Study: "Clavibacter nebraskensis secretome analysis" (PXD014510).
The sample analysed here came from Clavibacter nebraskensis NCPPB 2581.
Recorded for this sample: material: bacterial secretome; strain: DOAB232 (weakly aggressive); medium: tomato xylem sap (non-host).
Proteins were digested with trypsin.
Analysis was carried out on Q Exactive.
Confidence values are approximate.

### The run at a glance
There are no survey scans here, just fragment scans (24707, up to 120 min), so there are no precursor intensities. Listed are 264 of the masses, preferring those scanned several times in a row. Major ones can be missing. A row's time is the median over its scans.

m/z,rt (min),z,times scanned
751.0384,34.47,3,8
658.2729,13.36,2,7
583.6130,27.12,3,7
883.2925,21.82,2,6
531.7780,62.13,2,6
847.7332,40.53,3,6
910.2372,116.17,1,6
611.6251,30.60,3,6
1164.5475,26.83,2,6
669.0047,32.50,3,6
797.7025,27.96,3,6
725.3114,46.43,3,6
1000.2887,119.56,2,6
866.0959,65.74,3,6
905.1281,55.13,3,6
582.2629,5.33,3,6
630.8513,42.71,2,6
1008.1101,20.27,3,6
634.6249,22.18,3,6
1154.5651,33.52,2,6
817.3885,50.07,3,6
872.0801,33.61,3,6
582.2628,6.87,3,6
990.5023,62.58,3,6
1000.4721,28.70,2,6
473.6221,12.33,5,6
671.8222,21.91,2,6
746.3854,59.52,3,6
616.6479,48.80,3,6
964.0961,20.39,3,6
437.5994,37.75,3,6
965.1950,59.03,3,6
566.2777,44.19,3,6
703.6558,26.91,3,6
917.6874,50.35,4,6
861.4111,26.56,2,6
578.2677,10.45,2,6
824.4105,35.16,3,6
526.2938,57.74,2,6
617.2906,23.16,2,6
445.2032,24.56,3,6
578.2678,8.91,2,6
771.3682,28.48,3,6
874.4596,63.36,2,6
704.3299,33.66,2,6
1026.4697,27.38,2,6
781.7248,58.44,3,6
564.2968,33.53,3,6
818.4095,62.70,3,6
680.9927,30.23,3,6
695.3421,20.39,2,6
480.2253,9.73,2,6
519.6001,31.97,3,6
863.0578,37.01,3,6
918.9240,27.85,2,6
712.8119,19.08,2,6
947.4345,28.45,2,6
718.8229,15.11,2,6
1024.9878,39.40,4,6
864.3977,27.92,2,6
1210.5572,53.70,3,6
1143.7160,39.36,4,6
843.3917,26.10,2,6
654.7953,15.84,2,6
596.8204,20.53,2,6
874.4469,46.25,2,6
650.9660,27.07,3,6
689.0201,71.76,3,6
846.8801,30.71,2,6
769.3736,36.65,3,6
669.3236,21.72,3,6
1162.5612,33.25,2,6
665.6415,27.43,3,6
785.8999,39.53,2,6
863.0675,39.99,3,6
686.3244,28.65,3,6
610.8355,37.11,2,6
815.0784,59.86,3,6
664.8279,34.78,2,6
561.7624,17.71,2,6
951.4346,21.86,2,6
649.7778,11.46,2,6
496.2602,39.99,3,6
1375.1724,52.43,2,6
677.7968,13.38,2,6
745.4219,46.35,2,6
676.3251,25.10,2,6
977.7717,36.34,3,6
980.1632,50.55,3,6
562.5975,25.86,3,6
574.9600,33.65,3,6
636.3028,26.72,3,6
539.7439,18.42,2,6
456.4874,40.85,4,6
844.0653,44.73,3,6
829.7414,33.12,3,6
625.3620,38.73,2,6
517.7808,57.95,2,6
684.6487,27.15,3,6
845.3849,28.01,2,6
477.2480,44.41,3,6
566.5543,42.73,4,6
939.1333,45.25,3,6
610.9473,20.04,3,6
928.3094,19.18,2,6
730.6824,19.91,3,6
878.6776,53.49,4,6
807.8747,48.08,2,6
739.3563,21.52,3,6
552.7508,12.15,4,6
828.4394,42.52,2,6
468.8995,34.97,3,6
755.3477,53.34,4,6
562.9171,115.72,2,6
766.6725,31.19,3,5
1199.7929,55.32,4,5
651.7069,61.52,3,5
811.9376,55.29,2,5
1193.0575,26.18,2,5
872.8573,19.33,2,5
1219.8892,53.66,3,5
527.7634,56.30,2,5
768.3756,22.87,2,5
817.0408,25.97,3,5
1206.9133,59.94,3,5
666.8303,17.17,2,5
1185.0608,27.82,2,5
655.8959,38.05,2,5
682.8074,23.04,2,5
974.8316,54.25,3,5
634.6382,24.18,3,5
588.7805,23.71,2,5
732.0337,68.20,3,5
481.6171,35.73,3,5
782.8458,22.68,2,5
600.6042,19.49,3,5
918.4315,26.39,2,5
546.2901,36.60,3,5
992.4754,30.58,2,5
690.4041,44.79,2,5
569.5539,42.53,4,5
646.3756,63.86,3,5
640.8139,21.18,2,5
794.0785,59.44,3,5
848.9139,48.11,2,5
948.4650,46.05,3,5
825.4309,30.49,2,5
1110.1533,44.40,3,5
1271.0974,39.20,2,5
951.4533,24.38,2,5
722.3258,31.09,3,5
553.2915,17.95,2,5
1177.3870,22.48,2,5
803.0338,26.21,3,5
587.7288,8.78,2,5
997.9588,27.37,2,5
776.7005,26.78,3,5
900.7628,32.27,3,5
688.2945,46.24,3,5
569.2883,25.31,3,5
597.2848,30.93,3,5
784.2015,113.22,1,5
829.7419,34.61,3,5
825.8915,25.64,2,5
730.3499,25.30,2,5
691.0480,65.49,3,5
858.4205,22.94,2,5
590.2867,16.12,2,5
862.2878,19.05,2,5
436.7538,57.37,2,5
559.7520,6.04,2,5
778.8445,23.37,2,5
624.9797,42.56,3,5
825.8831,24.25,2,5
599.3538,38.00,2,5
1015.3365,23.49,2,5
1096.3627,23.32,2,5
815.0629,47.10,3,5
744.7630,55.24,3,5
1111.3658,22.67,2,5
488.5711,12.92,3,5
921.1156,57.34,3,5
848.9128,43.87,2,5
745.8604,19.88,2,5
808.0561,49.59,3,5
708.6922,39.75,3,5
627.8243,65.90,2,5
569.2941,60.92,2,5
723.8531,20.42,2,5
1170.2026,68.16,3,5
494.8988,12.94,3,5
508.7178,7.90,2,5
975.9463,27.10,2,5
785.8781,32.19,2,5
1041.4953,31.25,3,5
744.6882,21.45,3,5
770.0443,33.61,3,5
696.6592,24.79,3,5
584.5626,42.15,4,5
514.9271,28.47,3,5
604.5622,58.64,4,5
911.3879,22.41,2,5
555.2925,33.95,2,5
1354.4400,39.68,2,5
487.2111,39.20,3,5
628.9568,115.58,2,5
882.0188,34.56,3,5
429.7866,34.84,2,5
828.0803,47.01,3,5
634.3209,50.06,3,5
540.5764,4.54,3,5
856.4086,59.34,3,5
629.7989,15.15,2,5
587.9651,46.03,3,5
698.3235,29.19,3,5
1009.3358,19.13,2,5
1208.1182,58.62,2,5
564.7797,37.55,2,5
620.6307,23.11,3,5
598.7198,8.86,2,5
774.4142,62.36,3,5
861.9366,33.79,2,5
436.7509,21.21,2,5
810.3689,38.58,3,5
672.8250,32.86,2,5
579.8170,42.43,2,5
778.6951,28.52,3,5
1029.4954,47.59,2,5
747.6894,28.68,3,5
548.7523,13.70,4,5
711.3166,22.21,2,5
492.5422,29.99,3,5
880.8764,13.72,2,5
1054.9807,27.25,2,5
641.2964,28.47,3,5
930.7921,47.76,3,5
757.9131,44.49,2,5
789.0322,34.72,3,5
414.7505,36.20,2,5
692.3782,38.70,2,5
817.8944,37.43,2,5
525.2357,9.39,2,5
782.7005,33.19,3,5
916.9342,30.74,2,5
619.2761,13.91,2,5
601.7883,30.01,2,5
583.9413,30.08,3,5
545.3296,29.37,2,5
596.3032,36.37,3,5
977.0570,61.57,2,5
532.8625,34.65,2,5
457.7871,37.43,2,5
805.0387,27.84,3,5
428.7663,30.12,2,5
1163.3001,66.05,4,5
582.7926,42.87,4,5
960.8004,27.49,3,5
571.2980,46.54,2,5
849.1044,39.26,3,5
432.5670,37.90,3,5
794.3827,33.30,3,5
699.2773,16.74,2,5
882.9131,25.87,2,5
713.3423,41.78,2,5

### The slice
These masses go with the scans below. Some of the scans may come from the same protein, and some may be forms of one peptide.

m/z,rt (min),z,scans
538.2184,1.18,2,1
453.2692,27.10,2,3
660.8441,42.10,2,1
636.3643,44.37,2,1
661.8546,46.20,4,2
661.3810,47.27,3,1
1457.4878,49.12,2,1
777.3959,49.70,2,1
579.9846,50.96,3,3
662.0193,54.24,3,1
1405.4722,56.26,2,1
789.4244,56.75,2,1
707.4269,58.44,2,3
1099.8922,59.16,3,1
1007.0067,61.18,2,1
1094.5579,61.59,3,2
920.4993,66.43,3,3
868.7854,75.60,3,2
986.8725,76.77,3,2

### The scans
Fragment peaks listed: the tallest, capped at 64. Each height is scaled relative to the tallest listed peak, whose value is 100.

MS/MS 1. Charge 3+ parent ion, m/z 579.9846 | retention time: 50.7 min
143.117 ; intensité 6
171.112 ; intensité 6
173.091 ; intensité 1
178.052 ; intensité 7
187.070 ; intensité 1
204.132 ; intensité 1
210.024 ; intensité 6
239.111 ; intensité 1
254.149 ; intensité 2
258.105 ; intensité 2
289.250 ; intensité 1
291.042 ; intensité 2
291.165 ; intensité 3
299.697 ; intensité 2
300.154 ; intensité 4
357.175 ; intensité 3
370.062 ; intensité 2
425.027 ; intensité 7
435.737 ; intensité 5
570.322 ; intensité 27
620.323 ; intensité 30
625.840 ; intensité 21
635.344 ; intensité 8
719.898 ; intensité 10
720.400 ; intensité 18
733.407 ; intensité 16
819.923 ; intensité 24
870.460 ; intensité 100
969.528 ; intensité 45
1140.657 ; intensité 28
Best match: VAEGIEGLVHISELSGK [0.99]
Fragment matches: 143.117 (a2), 171.112 (b2), 187.070 (EG internal), 204.132 (y2), 258.105 (AEG internal), 291.165 (y3), 300.154 (b3), 357.175 (b4), 435.737 (y8^2), 570.322 (y11^2), 620.323 (y6), 625.840 (y12-H2O^2), 719.898 (y14^2), 720.400 (y14^2+i), 733.407 (y7), 870.460 (y8), 969.528 (y9)

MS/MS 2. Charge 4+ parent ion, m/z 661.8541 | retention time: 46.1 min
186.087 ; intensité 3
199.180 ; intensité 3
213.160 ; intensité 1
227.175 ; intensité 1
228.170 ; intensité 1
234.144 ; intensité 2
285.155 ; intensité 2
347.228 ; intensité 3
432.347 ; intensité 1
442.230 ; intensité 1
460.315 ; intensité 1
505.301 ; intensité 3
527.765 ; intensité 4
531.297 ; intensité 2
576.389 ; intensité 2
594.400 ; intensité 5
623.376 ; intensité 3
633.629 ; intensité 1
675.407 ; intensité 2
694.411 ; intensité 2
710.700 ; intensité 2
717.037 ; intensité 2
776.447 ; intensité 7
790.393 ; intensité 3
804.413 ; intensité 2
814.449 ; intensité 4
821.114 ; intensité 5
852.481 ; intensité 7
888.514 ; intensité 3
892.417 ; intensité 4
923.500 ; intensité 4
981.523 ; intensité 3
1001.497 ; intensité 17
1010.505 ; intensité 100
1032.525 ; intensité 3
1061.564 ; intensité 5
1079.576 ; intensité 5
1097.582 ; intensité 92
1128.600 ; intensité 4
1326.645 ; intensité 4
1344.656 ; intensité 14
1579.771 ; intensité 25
Best match: GQVIVKPGSVTPHTDFEGTAYILSK [0.99]
Fragment matches: 186.087 (b2), 213.160 (VI internal), 228.170 (VK internal), 234.144 (y2), 285.155 (b3), 347.228 (y3), 442.230 (PGSVT internal), 460.315 (y4), 623.376 (y5), 694.411 (y6), 852.481 (y8), 981.523 (y9), 1001.497 (y19-H2O^2), 1010.505 (y19^2), 1128.600 (y10), 1326.645 (y12-H2O), 1344.656 (y12)
Probably co-isolated: LISSFTAVGLSTK, 2+, precursor 662.38. Ions: 227.175 (b2), 505.301 (y5), 675.407 (y7), 776.447 (y8), 1097.582 (y11)

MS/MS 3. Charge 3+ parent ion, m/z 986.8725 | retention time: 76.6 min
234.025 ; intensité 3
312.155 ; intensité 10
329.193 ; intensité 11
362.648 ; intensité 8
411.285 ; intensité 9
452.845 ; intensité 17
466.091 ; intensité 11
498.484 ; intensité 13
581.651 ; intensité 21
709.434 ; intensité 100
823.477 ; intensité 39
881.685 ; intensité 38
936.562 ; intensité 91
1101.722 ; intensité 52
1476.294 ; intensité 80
Best match: ILPVEDMPFLADGTPVDVILNPLGIPGR [0.60]; else anything else [0.40]
Fragment matches: 312.155 (PVD internal), 329.193 (y3), 709.434 (y7), 823.477 (y8), 936.562 (y9)

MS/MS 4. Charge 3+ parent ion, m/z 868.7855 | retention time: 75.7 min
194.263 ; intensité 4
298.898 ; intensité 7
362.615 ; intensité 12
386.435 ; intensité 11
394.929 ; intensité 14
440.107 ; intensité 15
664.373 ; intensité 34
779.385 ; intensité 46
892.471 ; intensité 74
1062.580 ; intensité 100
Best match: VATPVFDGALEEEIAGLLDSTTVTR [0.60]; else anything else [0.40]
Fragment matches: 664.373 (y6), 779.385 (y7), 892.471 (y8), 1062.580 (y10)

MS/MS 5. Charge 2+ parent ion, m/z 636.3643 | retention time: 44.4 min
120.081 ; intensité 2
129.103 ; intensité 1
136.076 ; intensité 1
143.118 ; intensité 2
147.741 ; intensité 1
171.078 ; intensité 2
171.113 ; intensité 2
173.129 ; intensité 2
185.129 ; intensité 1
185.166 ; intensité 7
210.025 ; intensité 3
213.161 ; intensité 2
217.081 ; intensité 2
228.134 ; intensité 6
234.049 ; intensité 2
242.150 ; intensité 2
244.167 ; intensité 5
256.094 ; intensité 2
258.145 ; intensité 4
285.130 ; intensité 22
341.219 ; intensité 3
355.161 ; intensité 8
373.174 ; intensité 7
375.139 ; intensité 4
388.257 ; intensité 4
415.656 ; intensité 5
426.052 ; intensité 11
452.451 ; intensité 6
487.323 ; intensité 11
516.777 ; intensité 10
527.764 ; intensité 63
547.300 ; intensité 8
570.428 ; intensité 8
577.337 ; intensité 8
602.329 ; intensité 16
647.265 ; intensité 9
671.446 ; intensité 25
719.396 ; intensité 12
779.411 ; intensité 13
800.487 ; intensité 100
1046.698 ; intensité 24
Best match: VGDTVEALVLQK [0.90]
Fragment matches: 129.103 (a2), 258.145 (y2-NH3), 341.219 (VLQ internal), 355.161 (b4-H2O), 373.174 (b4), 388.257 (y3), 487.323 (y4), 671.446 (y6), 800.487 (y7)

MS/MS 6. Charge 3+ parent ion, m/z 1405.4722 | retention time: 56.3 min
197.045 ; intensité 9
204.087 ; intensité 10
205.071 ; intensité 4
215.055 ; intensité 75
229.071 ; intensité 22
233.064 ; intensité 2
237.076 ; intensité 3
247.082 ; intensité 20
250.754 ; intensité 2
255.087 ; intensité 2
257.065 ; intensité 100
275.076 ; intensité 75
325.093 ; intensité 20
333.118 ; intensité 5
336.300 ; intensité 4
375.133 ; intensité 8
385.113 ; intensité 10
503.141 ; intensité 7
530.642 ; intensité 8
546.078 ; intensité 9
Best match: no reliable match

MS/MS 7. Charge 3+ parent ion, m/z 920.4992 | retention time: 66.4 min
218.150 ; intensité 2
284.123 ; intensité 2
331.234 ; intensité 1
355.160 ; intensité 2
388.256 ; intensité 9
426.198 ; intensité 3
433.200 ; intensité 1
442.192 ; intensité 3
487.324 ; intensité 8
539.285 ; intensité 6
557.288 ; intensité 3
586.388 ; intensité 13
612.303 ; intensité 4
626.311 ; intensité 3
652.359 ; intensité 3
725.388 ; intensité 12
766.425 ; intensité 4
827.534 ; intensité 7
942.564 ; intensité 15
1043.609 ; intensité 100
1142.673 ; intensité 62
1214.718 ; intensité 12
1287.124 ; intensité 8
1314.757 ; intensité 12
Best match: VSPDAAALLNSTFGTTAVTDQLVVGIAK [0.90]
Fragment matches: 218.150 (y2), 284.123 (PDA internal), 331.234 (y3), 355.160 (PDAA internal), 388.256 (y4), 426.198 (PDAAA internal), 487.324 (y5), 539.285 (PDAAAL internal), 586.388 (y6), 612.303 (b7), 725.388 (b8), 827.534 (y8), 942.564 (y9), 1043.609 (y10), 1142.673 (y11), 1314.757 (y13)

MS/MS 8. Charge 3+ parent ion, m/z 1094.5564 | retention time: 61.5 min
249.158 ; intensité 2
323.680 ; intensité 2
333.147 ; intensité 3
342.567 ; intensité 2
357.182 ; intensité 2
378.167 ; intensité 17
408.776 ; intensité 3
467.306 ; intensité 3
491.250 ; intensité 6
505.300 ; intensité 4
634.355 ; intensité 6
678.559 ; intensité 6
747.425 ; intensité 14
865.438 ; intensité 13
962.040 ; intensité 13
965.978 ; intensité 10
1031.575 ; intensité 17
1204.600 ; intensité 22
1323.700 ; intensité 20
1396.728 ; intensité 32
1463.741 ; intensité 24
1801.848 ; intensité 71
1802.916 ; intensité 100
Best match: DVYIFNLDGTTLKPLQMEGDNAVLEGTTVK [0.60]; else anything else [0.40]
Fragment matches: 378.167 (b3), 491.250 (b4), 505.300 (y5), 747.425 (y7), 865.438 (b7), 1031.575 (y10), 1463.741 (b13-NH3)

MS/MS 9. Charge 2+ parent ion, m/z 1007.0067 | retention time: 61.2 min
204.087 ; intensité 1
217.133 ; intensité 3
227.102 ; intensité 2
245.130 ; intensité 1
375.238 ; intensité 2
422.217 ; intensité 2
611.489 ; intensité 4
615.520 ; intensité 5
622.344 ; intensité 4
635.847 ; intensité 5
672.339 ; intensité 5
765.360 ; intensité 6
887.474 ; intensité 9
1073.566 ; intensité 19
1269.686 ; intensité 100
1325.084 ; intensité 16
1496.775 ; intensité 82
Best match: SGEPFPEPVSVGYMYILK [0.60]; else anything else [0.40]
Fragment matches: 217.133 (PF-CO internal), 227.102 (EP internal), 245.130 (PF internal), 887.474 (y7), 1073.566 (y9), 1269.686 (y11)

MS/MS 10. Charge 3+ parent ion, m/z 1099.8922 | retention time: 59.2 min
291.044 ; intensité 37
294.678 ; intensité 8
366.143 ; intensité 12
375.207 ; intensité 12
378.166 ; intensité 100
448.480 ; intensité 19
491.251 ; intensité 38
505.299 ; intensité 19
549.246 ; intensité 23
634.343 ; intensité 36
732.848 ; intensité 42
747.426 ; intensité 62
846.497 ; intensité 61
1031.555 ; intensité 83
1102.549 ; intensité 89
Best match: DVYIFNLDGTTLKPLQM[Oxidation]EGDNAVLEGTTVK [0.60]; else anything else [0.40]
Fragment matches: 378.166 (b3), 491.251 (b4), 505.299 (y5), 634.343 (y6), 747.426 (y7), 846.497 (y8)

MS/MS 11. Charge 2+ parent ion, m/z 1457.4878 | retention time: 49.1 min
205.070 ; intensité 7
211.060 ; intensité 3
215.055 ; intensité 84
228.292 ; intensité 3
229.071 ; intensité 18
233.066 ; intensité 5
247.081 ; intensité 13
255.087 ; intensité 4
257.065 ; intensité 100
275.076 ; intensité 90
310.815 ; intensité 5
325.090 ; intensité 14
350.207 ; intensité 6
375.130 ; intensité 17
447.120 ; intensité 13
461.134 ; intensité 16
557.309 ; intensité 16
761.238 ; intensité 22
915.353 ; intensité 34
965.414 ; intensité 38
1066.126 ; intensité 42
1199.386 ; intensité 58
Best match: unassigned

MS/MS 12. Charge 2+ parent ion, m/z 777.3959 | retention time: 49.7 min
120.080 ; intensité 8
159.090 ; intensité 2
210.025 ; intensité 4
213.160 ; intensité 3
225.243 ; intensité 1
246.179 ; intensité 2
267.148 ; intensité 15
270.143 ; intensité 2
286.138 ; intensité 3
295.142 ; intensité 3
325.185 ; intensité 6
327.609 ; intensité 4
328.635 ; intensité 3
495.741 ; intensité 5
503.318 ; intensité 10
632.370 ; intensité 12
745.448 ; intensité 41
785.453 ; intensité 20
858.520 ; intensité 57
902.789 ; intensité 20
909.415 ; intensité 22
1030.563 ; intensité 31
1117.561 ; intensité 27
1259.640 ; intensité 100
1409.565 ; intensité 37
Best match: FFNDGDLIEGTVVK [0.99]
Fragment matches: 120.080 (Imm-F), 246.179 (y2), 267.148 (a2), 286.138 (GDL internal), 295.142 (b2), 503.318 (y5), 632.370 (y6), 745.448 (y7), 858.520 (y8), 1030.563 (y10), 1259.640 (y12)

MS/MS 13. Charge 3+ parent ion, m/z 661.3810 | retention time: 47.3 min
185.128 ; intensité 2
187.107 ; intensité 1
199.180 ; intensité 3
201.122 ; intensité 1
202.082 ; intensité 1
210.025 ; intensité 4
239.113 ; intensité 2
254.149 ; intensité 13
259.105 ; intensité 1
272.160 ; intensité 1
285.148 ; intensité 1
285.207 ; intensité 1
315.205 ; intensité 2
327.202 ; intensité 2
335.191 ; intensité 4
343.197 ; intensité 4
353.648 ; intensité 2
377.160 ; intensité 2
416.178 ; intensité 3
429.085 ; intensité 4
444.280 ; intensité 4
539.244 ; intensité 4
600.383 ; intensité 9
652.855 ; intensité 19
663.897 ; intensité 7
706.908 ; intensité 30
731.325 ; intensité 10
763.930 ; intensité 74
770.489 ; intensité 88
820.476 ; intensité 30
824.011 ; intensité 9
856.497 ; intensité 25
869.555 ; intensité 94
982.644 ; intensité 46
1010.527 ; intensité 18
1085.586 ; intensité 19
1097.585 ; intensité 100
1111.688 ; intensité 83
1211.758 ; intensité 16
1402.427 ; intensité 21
Best match: GTLAINSDVEIVGIRPTVK [0.99]
Fragment matches: 185.128 (LA internal), 201.122 (TV internal), 202.082 (NS internal), 254.149 (b3-H2O), 272.160 (b3), 315.205 (a4), 343.197 (b4), 416.178 (NSDV internal), 444.280 (y4), 600.383 (y5), 706.908 (y13^2), 763.930 (y14^2), 770.489 (y7), 820.476 (y15^2), 869.555 (y8), 982.644 (y9), 1111.688 (y10)

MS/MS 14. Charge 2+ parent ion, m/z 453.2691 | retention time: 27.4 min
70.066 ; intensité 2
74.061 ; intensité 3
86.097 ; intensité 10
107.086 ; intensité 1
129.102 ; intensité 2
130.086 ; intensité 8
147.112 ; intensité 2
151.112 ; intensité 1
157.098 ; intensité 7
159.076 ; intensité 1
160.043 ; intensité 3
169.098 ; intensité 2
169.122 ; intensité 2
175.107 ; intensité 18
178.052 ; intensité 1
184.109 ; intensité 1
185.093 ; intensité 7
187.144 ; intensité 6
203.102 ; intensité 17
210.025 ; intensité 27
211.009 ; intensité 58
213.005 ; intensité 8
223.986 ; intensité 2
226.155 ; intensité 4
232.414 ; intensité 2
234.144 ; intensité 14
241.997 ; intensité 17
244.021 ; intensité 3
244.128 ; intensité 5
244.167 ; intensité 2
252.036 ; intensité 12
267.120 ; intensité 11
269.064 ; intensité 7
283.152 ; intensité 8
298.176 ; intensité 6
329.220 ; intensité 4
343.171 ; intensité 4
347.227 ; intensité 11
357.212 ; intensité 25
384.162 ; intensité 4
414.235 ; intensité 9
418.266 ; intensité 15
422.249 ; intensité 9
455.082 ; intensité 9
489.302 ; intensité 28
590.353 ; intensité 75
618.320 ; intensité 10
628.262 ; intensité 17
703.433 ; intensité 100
Best match: TTLTAAISK [0.99]
Fragment matches: 74.061 (a1), 86.097 (Imm-L/I), 129.102 (y1-H2O), 130.086 (y1-NH3), 147.112 (y1), 175.107 (a2), 185.093 (b2-H2O), 203.102 (b2), 234.144 (y2), 244.128 (TAA internal), 298.176 (b3-H2O), 329.220 (y3-H2O), 347.227 (y3), 357.212 (LTAA internal), 418.266 (y4), 489.302 (y5), 590.353 (y6), 703.433 (y7)

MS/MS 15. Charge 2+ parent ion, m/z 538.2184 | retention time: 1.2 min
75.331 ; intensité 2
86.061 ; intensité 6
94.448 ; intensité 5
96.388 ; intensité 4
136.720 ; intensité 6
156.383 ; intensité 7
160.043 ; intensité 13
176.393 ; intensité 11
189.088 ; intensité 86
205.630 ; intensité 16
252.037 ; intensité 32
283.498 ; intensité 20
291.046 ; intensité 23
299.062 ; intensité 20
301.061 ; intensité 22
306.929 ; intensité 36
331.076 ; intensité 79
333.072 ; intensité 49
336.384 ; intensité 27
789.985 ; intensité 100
Best match: no confident match

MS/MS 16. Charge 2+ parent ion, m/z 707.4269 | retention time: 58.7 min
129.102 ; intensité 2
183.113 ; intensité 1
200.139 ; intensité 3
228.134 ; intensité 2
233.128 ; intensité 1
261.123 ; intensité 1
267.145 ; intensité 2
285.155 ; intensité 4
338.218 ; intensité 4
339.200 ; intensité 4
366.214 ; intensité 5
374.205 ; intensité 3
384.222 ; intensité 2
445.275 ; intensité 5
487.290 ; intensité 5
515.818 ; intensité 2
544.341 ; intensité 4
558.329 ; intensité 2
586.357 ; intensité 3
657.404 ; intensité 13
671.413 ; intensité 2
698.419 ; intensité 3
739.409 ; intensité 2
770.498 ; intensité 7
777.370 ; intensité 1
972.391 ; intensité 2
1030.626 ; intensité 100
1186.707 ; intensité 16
Best match: QVGVPYLLVALNK [0.90]
Fragment matches: 129.102 (y1-H2O), 200.139 (a2), 228.134 (b2), 233.128 (PY-CO internal), 261.123 (PY internal), 267.145 (b3-H2O), 285.155 (b3), 366.214 (b4-H2O), 374.205 (PYL internal), 384.222 (b4), 445.275 (y4), 487.290 (PYLL internal), 515.818 (y9^2), 544.341 (y5), 586.357 (PYLLV internal), 698.419 (p-H2O^2), 739.409 (b7-H2O), 1030.626 (y9), 1186.707 (y11)

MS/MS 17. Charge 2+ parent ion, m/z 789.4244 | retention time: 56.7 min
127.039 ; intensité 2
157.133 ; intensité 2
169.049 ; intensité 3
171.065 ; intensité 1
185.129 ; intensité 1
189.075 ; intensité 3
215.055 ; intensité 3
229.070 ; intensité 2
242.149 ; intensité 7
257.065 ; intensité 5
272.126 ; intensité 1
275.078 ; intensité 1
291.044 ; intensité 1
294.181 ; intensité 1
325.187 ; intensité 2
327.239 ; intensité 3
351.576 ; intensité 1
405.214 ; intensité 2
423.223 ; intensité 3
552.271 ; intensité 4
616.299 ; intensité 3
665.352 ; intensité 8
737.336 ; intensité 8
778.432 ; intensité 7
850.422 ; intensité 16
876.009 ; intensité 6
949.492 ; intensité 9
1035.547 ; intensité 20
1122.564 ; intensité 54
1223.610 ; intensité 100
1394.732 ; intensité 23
Best match: ALGLTSEQILEEFK [0.99]
Fragment matches: 157.133 (a2), 185.129 (b2), 242.149 (b3), 294.181 (y2), 405.214 (y3-H2O), 423.223 (y3), 552.271 (y4), 665.352 (y5), 778.432 (y6), 1035.547 (y8), 1122.564 (y9), 1223.610 (y10)

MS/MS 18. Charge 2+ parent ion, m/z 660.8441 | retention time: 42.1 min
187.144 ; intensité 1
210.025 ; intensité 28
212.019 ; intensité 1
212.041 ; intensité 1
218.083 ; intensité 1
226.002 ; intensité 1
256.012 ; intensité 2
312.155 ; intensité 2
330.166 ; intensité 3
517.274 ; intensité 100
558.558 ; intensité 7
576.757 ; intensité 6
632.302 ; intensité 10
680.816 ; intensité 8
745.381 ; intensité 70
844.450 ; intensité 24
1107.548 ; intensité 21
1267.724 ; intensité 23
Best match: LTDFVIDPGTSR [0.90]
Fragment matches: 187.144 (a2), 312.155 (b3-H2O), 330.166 (b3), 517.274 (y5), 632.302 (y6), 745.381 (y7), 844.450 (y8)

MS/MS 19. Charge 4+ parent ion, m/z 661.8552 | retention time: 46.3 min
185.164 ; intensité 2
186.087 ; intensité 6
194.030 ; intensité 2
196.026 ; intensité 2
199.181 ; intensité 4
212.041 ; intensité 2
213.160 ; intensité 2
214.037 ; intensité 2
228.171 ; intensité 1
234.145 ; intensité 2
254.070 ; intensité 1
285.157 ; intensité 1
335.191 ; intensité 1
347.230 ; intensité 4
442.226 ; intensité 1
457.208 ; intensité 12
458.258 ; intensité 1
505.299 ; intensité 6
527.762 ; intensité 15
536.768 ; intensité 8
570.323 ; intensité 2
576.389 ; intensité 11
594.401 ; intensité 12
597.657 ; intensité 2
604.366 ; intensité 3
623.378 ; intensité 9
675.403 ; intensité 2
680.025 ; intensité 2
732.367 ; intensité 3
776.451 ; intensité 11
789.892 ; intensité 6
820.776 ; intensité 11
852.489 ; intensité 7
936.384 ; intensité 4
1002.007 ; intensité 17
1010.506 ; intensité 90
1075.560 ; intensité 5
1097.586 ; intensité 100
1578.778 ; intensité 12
The same precursor as scan 2 and at about the same time. Shared peaks include scan 2's b2, b3, y2, y3, y5, y8 and y19^2.
Best match: GQVIVKPGSVTPHTDFEGTAYILSK [0.90]
Fragment matches: 185.164 (VI-CO internal), 186.087 (b2), 213.160 (VI internal), 228.171 (VK internal), 234.145 (y2), 285.157 (b3), 347.230 (y3), 623.378 (y5), 732.367 (y13-H2O^2), 789.892 (y14^2), 852.489 (y8), 1010.506 (y19^2), 1578.778 (y14)
Probably co-isolated: LISSFTAVGLSTK, 2+, precursor 662.38. Ions: 335.191 (y3), 505.299 (y5), 604.366 (y6), 675.403 (y7), 776.451 (y8), 1097.586 (y11)

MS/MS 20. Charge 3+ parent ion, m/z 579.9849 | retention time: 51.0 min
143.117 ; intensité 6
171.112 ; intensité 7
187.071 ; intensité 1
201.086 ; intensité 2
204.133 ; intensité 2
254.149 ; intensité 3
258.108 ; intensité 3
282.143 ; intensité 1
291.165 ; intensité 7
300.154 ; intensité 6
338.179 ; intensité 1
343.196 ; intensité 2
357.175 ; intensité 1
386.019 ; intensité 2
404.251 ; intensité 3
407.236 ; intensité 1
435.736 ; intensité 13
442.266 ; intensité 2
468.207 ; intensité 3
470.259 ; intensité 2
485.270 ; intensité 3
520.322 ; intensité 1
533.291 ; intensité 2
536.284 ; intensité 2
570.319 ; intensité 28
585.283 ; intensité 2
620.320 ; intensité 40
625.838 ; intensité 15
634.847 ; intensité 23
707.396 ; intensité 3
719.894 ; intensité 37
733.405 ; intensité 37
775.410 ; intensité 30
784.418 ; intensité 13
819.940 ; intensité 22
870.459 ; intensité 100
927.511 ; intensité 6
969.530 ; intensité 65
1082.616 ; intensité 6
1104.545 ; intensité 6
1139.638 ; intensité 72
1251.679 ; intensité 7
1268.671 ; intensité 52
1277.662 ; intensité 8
Same precursor as scan 1 and at about the same time. Shared peaks include that scan's y3, y6, y7, y8, y8^2, y9, y11^2 and y14^2.
Best match: VAEGIEGLVHISELSGK [0.99]
Fragment matches: 143.117 (a2), 171.112 (b2), 187.071 (EG internal), 201.086 (AE internal), 204.133 (y2), 258.108 (AEG internal), 282.143 (b3-H2O), 291.165 (y3), 300.154 (b3), 338.179 (HIS internal), 357.175 (b4), 404.251 (y4), 407.236 (GLVH internal), 435.736 (y8^2), 442.266 (a5), 470.259 (b5), 485.270 (y9^2), 533.291 (y5), 570.319 (y11^2), 620.320 (y6), 625.838 (y12-H2O^2), 634.847 (y12^2), 719.894 (y14^2), 733.405 (y7), 775.410 (y15-H2O^2), 784.418 (y15^2), 819.940 (y16^2), 870.459 (y8), 969.530 (y9), 1082.616 (y10), 1139.638 (y11), 1268.671 (y12)

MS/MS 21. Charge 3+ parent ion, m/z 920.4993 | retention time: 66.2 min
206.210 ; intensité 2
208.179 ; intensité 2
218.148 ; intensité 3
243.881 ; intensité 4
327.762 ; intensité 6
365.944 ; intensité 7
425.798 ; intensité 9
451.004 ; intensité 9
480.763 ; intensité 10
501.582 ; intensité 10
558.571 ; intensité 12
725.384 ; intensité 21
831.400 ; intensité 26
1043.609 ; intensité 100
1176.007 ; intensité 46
The same precursor as scan 7 and at about the same time. The peaks in common include scan 7's b8, y2 and y10.
Best match: VSPDAAALLNSTFGTTAVTDQLVVGIAK [0.60]; else anything else [0.40]
Fragment matches: 218.148 (y2), 725.384 (b8), 1043.609 (y10)

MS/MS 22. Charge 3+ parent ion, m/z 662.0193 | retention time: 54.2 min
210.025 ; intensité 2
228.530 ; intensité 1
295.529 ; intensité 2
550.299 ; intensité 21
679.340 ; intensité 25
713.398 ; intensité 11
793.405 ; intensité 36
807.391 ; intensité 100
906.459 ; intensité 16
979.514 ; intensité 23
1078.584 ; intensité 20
Best match: HVELAEQVVSVGDEVFVK [0.90]
Fragment matches: 550.299 (b5), 679.340 (b6), 793.405 (y7), 807.391 (b7), 906.459 (b8), 979.514 (y9), 1078.584 (y10)

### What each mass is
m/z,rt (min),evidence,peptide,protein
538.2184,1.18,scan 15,unknown,-
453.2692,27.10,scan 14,TTLTAAISK,tufA
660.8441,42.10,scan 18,LTDFVIDPGTSR,Hypothetical secreted protein (A0AAI8ZFL8)
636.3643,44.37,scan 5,VGDTVEALVLQK,rpsA
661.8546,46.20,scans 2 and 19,GQVIVKPGSVTPHTDFEGTAYILSK,tufA
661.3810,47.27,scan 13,GTLAINSDVEIVGIRPTVK,tufA
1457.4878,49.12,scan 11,unknown,-
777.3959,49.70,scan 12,FFNDGDLIEGTVVK,rpsA
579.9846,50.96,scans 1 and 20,VAEGIEGLVHISELSGK,rpsA
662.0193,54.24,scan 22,HVELAEQVVSVGDEVFVK,rpsA
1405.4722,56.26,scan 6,unknown,-
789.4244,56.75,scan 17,ALGLTSEQILEEFK,rpoB
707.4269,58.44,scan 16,QVGVPYLLVALNK,tufA
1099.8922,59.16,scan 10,DVYIFNLDGTTLKPLQM[Oxidation]EGDNAVLEGTTVK (uncertain),"Hypothetical secreted protein (A0AAI8ZFL8), if the peptide is right"
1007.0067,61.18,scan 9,SGEPFPEPVSVGYMYILK (uncertain),"rpoB, if the peptide is right"
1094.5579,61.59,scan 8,DVYIFNLDGTTLKPLQMEGDNAVLEGTTVK (uncertain),"Hypothetical secreted protein (A0AAI8ZFL8), if the peptide is right"
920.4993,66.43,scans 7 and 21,VSPDAAALLNSTFGTTAVTDQLVVGIAK,Hypothetical secreted protein (A0AAI8ZFL8)
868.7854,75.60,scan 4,VATPVFDGALEEEIAGLLDSTTVTR (uncertain),"rpoB, if the peptide is right"
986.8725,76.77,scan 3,ILPVEDMPFLADGTPVDVILNPLGIPGR (uncertain),"rpoB, if the peptide is right"

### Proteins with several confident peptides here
- Scans 1, 5, 12, 20 and 22: 4 peptides of Small ribosomal subunit protein bS1 (rpsA, A0AAI8ZHZ9). These scans cover residues 34-47, 84-95 and 315-349 of its 484 residues.
- Scans 2, 13, 14, 16 and 19: 4 peptides of Elongation factor Tu (tufA, A0AAI9ELB9). These scans cover residues 26-34, 128-140, 238-256 and 293-317 of its 397 residues.
- Scans 7 and 18: 2 peptides of Hypothetical secreted protein (CMN_00059, A0AAI8ZFL8). These scans cover residues 141-152 and 197-224 of its 230 residues. Scans 8, 10 and 21 may belong here too.